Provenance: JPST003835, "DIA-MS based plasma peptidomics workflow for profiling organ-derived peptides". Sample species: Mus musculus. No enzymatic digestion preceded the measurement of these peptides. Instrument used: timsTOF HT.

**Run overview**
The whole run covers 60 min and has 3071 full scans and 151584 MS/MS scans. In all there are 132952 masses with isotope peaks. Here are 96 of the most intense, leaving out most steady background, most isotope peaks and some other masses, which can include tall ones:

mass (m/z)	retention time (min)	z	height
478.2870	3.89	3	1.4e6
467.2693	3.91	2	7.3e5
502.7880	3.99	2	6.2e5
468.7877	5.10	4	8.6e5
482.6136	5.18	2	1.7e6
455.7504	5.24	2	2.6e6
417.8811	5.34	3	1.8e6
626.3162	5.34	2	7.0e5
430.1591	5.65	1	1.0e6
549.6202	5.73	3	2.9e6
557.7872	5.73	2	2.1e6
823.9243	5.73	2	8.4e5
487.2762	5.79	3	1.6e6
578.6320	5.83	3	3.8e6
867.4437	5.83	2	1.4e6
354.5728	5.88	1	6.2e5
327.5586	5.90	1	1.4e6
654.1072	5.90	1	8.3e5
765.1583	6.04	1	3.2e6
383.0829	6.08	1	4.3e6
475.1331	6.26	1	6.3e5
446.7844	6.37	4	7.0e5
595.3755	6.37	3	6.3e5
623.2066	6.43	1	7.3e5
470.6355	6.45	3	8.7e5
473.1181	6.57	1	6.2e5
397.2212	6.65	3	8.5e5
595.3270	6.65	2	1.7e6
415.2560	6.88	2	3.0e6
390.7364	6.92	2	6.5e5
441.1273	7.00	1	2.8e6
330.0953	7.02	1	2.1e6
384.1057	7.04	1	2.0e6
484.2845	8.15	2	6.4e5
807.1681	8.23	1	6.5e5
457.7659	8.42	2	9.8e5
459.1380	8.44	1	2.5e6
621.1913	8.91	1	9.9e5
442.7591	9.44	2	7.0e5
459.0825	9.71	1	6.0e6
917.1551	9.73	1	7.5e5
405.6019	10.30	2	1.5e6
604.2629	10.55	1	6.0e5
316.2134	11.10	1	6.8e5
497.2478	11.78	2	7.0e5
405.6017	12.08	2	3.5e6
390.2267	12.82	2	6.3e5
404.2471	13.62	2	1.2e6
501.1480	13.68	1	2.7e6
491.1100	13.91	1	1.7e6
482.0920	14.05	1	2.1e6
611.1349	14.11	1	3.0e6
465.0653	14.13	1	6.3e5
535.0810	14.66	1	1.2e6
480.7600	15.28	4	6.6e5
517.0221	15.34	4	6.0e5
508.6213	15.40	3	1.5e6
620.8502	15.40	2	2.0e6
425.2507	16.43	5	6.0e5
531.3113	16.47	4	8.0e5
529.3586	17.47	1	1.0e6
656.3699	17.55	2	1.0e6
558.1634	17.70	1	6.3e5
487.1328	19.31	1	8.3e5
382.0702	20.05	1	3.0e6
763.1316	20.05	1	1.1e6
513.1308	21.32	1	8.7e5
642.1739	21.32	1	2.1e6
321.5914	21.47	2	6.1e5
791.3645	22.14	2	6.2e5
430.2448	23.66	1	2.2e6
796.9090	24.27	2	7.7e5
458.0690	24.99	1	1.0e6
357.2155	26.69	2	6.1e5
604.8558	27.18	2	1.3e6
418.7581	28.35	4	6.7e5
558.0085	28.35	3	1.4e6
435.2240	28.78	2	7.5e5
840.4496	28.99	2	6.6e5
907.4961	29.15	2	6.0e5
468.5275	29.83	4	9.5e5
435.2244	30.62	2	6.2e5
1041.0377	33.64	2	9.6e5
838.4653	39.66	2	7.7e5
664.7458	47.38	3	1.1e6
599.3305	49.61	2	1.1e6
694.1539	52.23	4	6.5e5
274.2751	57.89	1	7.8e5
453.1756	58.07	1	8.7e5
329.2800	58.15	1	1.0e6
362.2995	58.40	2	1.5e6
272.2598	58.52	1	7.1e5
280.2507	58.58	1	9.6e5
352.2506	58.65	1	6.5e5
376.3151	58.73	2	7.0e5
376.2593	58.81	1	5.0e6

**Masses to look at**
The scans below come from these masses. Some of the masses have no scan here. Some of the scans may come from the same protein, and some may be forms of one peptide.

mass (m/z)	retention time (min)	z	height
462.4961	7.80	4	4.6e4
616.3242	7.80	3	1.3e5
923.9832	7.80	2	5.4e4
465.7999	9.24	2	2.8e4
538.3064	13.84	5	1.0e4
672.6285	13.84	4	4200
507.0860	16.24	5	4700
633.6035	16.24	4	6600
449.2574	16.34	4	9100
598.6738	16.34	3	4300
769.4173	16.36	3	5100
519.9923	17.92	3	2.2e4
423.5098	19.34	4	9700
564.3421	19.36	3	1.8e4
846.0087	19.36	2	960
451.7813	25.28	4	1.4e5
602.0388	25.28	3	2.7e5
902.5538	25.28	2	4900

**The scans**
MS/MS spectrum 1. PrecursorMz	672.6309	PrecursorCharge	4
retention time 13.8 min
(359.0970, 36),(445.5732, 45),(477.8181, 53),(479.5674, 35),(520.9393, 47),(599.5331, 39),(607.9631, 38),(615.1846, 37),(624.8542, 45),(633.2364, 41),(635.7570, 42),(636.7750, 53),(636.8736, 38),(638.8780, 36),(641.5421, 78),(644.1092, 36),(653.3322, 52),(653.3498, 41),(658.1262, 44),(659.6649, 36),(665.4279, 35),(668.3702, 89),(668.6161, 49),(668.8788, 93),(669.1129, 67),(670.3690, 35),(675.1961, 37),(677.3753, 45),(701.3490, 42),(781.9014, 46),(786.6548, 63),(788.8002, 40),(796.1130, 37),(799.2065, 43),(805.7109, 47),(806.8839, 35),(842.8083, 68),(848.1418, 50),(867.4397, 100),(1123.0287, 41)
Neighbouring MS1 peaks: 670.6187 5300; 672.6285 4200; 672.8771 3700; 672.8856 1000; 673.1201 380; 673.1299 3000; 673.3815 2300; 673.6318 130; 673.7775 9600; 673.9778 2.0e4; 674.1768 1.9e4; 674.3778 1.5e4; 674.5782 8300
Ions assigned: 867.44 y16++ | 477.82 b8++ | 668.88 b12-H2O++ | 668.37 parent-NH3++++ | 668.62 parent-NH3++++ M+1
Proposed peptides:
1. RPKIKAFLSSPEHVNRPINGNGKQ - 0.60
Source protein: Glutathione S-transferase P 1 (Gstp1, P19157) (or a close relative), if the peptide is right

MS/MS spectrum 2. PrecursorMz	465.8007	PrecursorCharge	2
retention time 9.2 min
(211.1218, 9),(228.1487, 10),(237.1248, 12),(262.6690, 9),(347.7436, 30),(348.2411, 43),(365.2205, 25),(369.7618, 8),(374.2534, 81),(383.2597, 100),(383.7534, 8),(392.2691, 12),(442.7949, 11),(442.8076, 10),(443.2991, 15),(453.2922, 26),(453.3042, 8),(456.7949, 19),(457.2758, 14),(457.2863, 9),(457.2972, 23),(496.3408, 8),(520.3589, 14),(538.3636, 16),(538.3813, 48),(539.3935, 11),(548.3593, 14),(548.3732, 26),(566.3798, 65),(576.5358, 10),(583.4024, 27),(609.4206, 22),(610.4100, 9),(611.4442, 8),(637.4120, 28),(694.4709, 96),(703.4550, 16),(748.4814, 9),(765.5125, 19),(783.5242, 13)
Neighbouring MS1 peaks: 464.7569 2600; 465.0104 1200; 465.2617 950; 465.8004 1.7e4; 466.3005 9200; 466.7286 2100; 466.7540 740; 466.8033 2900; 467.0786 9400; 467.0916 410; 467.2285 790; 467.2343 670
Ions assigned: 237.12 y2 | 365.22 y3 | 703.46 y6 | 228.15 b2 | 453.29 b4 | 566.38 b5 | 694.47 b6 | 347.74 b6++ | 765.51 b7 | 383.26 b7++ | 211.12 b2-NH3 | 548.37 b5-H2O | 748.48 b7-NH3 | 374.25 b7-H2O++ | 538.38 a5 | 456.79 parent-H2O++ | 457.29 parent-NH3++
Proposed peptides:
1. ARPKIKAF - 0.99
Source protein: Glutathione S-transferase P 1 (Gstp1, P19157) (or a close relative)

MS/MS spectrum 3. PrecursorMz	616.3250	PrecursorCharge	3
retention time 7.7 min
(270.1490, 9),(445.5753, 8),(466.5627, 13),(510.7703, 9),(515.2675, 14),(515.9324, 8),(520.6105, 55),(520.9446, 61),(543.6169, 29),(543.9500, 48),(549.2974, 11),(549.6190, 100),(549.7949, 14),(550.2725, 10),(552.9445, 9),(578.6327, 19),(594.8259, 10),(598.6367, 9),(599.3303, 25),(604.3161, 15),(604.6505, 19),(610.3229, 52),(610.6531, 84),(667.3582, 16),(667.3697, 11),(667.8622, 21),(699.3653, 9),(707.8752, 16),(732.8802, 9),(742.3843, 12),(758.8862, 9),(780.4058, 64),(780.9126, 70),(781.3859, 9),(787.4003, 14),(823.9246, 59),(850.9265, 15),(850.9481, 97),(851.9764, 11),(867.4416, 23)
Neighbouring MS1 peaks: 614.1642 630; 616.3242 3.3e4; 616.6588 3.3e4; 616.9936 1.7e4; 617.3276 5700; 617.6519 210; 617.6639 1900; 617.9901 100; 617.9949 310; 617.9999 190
Ions assigned: 549.30 y10++ | 667.36 y12++ | 780.41 y14++ | 520.61 y14+++ | 823.92 y15++ | 549.62 y15+++ | 867.44 y16++ | 578.63 y16+++ | 510.77 b9++ | 850.95 b16++ | 270.15 b3-H2O | 610.32 parent-H2O+++ | 610.65 parent-NH3+++ | 520.94 y14+++ M+1 | 549.79 y10++ M+1 | 667.86 y12++ M+1 | 780.91 y14++ M+1
Proposed peptides:
1. LSSPEHVNRPINGNGKQ - 0.90
Source protein: Glutathione S-transferase P 1 (Gstp1, P19157) (or a close relative)

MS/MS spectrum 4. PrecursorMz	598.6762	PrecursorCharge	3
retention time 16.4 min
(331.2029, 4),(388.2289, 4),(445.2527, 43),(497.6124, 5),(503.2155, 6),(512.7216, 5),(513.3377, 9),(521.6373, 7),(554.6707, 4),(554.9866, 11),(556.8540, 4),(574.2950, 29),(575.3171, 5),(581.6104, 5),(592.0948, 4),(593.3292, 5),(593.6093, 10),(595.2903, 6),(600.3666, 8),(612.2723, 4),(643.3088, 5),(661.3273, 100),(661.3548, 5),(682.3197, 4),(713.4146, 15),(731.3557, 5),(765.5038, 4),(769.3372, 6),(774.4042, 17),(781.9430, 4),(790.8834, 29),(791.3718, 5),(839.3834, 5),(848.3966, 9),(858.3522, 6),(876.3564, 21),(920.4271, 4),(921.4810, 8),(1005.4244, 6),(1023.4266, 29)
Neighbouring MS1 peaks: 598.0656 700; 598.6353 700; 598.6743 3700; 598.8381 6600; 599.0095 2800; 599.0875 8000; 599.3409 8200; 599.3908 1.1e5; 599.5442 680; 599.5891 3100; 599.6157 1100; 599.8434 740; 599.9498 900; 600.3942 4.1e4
Ions assigned: 595.29 y5 | 682.32 y6 | 769.34 y7 | 765.50 b7 | 513.34 b9++ | 556.85 b10++ | 600.37 b11++ | 713.41 b13++ | 781.94 b14++
Proposed peptides:
1. ARPKIKAFLSSPEHVN - 0.90
Source protein: Glutathione S-transferase P 1 (Gstp1, P19157) (or a close relative)
Likely co-fragmented peptide: TDTEDKGEFLSEGGGVR, 3+, precursor 599.62. Ions: 388.23 y4 | 445.25 y5 | 574.30 y6 | 661.33 y7 | 876.36 b8 | 921.48 y9 | 1023.43 b9

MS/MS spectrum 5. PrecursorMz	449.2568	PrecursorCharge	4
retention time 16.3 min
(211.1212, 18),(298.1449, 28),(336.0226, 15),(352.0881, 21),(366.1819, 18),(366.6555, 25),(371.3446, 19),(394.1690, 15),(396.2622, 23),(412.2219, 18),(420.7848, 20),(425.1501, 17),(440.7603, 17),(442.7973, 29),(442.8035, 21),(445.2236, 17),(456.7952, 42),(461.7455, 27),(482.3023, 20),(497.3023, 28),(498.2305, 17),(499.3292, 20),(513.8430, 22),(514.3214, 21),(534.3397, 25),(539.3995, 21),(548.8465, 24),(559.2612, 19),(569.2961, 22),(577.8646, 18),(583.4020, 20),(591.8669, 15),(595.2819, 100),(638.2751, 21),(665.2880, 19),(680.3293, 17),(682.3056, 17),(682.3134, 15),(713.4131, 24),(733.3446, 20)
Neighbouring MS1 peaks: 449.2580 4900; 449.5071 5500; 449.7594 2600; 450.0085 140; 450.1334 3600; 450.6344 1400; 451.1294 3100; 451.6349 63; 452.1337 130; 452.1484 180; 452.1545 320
Same neutral mass as scan 4, in a different charge state and at about the same time. The peaks in common include scan 4's b13++, y5 and y6.
Ions assigned: 498.23 y4 | 595.28 y5 | 298.14 y5++ | 682.31 y6 | 456.80 b8++ | 713.41 b13++ | 665.29 y6-NH3 | 211.12 b2-NH3
Proposed peptides:
1. ARPKIKAFLSSPEHVN - 0.90
Source protein: Glutathione S-transferase P 1 (Gstp1, P19157) (or a close relative)

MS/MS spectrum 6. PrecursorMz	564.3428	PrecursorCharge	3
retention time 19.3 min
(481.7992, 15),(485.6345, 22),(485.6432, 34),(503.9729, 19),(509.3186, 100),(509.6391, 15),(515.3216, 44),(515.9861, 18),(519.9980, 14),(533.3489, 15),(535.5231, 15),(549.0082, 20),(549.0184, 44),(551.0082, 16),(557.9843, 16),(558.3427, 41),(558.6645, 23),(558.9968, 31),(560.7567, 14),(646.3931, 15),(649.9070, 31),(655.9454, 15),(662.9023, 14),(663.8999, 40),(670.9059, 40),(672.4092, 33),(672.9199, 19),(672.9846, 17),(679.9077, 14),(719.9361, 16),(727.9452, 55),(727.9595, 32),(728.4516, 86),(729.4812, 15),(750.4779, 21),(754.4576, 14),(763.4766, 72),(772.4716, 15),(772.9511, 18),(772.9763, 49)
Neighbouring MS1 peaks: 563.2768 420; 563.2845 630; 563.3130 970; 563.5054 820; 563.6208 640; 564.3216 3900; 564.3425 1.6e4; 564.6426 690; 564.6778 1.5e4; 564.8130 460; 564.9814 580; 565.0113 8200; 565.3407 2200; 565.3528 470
Ions assigned: 509.32 y9++ | 663.90 b12++ | 727.95 b13++ | 763.48 b14++ | 670.91 y12-NH3++ | 754.46 b14-H2O++ | 558.34 parent-H2O+++ | 558.66 parent-NH3+++ | 559.00 parent-NH3+++ M+1 | 728.45 b13++ M+1
Proposed peptides:
1. AYVARLSARPKIKAF - 0.90
Source protein: Glutathione S-transferase P 1 (Gstp1, P19157) (or a close relative)

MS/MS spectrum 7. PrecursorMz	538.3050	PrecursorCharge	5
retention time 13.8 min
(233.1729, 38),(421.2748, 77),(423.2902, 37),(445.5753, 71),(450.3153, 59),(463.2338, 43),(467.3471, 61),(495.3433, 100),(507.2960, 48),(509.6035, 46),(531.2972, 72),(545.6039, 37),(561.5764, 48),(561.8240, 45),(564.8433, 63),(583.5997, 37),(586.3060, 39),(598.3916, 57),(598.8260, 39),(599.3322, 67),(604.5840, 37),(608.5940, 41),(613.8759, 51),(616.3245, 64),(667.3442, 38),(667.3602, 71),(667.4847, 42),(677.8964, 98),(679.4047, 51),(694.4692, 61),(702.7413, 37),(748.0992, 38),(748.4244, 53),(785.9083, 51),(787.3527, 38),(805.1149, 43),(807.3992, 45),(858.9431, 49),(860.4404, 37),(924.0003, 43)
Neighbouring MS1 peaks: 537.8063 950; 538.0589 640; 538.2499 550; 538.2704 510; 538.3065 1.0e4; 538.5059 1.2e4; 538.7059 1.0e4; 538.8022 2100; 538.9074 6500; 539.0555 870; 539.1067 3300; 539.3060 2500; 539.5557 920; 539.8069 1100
Ions assigned: 598.83 y11++ | 667.36 y12++ | 616.32 y17+++ | 495.34 b4 | 694.47 b6 | 421.27 b7++ | 564.84 b10++ | 677.90 b12++ | 748.10 b20+++ | 805.11 b22+++ | 467.35 a4 | 463.23 PEHV internal
Proposed peptides:
1. RPKIKAFLSSPEHVNRPINGNGKQ - 0.90
Source protein: Glutathione S-transferase P 1 (Gstp1, P19157) (or a close relative)

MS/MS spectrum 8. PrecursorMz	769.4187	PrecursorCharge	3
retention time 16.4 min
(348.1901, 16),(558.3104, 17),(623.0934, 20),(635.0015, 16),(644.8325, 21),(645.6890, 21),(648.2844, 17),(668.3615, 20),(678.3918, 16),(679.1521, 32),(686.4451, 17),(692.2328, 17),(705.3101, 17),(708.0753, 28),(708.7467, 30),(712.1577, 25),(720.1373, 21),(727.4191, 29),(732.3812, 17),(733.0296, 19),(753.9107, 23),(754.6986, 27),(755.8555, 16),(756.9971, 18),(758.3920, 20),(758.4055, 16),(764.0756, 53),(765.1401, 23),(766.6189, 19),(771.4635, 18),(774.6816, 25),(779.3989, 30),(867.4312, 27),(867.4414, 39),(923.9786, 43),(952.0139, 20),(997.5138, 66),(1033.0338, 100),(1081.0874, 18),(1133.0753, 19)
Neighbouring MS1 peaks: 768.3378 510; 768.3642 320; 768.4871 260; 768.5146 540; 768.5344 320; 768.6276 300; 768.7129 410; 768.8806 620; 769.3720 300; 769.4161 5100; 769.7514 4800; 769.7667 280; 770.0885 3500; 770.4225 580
Ions assigned: 867.44 y16++ | 923.98 y17++ | 997.51 y18++ | 1033.03 y19++ | 348.19 FLS internal
Proposed peptides:
1. IKAFLSSPEHVNRPINGNGKQ - 0.60
Source protein: Glutathione S-transferase P 1 (Gstp1, P19157) (or a close relative), if the peptide is right

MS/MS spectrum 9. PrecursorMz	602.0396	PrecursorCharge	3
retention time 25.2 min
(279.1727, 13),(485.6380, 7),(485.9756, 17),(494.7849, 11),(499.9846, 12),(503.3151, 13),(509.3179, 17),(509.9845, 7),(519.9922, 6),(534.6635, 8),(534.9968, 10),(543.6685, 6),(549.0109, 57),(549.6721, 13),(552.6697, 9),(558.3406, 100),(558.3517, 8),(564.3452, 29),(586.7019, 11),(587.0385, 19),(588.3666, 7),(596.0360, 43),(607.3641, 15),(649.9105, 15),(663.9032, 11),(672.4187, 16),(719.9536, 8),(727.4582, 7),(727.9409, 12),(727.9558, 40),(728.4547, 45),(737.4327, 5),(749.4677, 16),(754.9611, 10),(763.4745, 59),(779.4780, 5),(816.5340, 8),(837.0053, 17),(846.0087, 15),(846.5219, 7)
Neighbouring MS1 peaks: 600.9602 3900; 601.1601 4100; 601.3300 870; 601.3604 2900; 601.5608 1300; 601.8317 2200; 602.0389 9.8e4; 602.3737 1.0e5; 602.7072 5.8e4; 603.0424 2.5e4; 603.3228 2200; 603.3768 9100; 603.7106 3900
Against scan 6, the neutral mass is about 113.09 Da heavier. Recurring here: that scan's b12++, b13++ and b14++.
Ions assigned: 279.17 y2 | 816.53 y7 | 494.78 b9++ | 607.36 b11++ | 663.90 b12++ | 727.96 b13++ | 763.47 b14++ | 837.01 b15++ | 727.46 y13-NH3++ | 754.96 b14-NH3++ | 596.04 parent-H2O+++ | 728.45 b13++ M+1
Proposed peptides:
1. AYVARLSARPKIKAFL - 0.90
Source protein: Glutathione S-transferase P 1 (Gstp1, P19157) (or a close relative)

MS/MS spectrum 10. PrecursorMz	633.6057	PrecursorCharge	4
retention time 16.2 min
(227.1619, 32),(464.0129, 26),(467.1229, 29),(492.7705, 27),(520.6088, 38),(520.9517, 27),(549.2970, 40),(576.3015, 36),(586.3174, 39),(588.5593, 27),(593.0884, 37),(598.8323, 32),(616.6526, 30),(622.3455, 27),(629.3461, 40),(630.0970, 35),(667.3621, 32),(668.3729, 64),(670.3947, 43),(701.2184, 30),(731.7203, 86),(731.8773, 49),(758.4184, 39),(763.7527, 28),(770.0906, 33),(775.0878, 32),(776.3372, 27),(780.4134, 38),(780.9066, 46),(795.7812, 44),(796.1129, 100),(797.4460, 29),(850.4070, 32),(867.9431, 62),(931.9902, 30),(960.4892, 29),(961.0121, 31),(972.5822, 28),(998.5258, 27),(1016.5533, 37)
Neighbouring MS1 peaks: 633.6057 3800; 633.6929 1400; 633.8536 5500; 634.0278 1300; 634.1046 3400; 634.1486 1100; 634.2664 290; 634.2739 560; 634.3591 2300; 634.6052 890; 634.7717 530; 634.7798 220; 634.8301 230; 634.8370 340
Against scan 3, this peptide measures about 684.44 Da heavier. Recurring here: scan 3's y10++, y12++, y14++ and y14+++.
Ions assigned: 549.30 y10++ | 598.83 y11++ | 667.36 y12++ | 731.88 y13++ | 780.41 y14++ | 520.61 y14+++ | 731.72 y20+++ | 972.58 b9 | 668.37 b12++ | 795.78 b22+++ | 629.35 parent-NH3++++ | 796.11 b22+++ M+1
Proposed peptides:
1. PKIKAFLSSPEHVNRPINGNGKQ - 0.90
Source protein: Glutathione S-transferase P 1 (Gstp1, P19157) (or a close relative)

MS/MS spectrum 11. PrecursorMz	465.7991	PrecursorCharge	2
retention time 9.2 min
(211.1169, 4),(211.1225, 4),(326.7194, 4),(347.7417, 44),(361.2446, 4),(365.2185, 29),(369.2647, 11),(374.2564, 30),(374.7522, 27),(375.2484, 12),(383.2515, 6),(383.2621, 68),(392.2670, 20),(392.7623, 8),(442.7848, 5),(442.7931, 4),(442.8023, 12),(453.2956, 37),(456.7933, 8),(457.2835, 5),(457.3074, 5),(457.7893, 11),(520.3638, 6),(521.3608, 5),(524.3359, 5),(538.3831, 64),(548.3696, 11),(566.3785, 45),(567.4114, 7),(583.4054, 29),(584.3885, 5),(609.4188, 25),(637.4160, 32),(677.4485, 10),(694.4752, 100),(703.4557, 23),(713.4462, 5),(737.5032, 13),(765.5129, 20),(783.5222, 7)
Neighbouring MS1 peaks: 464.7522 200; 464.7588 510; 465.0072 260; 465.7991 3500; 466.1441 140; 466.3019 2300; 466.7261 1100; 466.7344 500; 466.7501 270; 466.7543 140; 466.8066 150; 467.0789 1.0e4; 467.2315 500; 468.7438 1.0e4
Same precursor as scan 2 and at about the same time. Recurring here: scan 2's b4, b5, b6, b6++, b7, b7++, y3 and y6.
Ions assigned: 365.22 y3 | 703.46 y6 | 453.30 b4 | 566.38 b5 | 694.48 b6 | 347.74 b6++ | 765.51 b7 | 383.26 b7++ | 211.12 b2-NH3 | 548.37 b5-H2O | 677.45 b6-NH3 | 374.26 b7-H2O++ | 374.75 b7-NH3++ | 538.38 a5 | 456.79 parent-H2O++ | 457.28 parent-NH3++
Proposed peptides:
1. ARPKIKAF - 0.99
Source protein: Glutathione S-transferase P 1 (Gstp1, P19157) (or a close relative)

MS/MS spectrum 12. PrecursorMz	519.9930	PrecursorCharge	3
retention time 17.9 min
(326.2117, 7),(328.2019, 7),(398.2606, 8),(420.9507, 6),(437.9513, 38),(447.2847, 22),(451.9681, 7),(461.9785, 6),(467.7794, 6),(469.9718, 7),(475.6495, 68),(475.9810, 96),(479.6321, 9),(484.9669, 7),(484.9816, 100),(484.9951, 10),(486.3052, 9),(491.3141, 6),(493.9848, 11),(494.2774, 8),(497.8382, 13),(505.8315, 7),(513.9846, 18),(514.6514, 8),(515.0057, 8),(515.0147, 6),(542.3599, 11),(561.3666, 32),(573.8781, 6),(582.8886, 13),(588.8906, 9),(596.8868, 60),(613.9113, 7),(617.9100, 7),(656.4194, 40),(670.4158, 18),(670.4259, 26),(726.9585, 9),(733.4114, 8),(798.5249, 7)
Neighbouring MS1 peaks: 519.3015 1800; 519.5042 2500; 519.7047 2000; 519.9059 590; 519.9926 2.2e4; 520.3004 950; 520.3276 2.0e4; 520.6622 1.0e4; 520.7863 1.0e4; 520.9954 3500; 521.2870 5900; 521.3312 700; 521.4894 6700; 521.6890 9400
Ions assigned: 328.20 b6++ | 561.37 b10++ | 596.89 b11++ | 670.42 b12++ | 726.96 b13++ | 513.98 parent-H2O+++
Proposed peptides:
1. ARLSARPKIKAFLS - 0.90
Source protein: Glutathione S-transferase P 1 (Gstp1, P19157) (or a close relative)

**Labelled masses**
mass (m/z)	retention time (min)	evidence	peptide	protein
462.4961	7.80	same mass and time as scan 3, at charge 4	LSSPEHVNRPINGNGKQ	Gstp1 (or a close relative)
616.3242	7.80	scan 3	LSSPEHVNRPINGNGKQ	Gstp1 (or a close relative)
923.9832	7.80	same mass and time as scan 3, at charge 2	LSSPEHVNRPINGNGKQ	Gstp1 (or a close relative)
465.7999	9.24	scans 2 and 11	ARPKIKAF	Gstp1 (or a close relative)
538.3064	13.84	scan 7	RPKIKAFLSSPEHVNRPINGNGKQ	Gstp1 (or a close relative)
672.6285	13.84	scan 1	RPKIKAFLSSPEHVNRPINGNGKQ (uncertain)	Gstp1 (or a close relative), if the peptide is right
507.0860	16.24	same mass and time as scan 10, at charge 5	PKIKAFLSSPEHVNRPINGNGKQ	Gstp1 (or a close relative)
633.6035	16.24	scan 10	PKIKAFLSSPEHVNRPINGNGKQ	Gstp1 (or a close relative)
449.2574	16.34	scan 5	ARPKIKAFLSSPEHVN	Gstp1 (or a close relative)
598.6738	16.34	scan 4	ARPKIKAFLSSPEHVN	Gstp1 (or a close relative)
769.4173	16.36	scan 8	IKAFLSSPEHVNRPINGNGKQ (uncertain)	Gstp1 (or a close relative), if the peptide is right
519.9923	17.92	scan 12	ARLSARPKIKAFLS	Gstp1 (or a close relative)
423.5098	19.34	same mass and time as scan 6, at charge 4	AYVARLSARPKIKAF	Gstp1 (or a close relative)
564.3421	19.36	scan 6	AYVARLSARPKIKAF	Gstp1 (or a close relative)
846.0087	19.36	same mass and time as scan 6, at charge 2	AYVARLSARPKIKAF	Gstp1 (or a close relative)
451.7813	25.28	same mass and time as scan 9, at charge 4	AYVARLSARPKIKAFL	Gstp1 (or a close relative)
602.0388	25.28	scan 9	AYVARLSARPKIKAFL	Gstp1 (or a close relative)
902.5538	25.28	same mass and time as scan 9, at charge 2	AYVARLSARPKIKAFL	Gstp1 (or a close relative)

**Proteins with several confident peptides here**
- Scans 2, 3, 4, 5, 6, 7, 9, 10, 11 and 12: 8 peptides of Glutathione S-transferase P 1 (Gstp1, P19157). These scans cover residues 179-210 of its 210 residues. Each could also come from a close relative. Scans 1 and 8 may belong here too.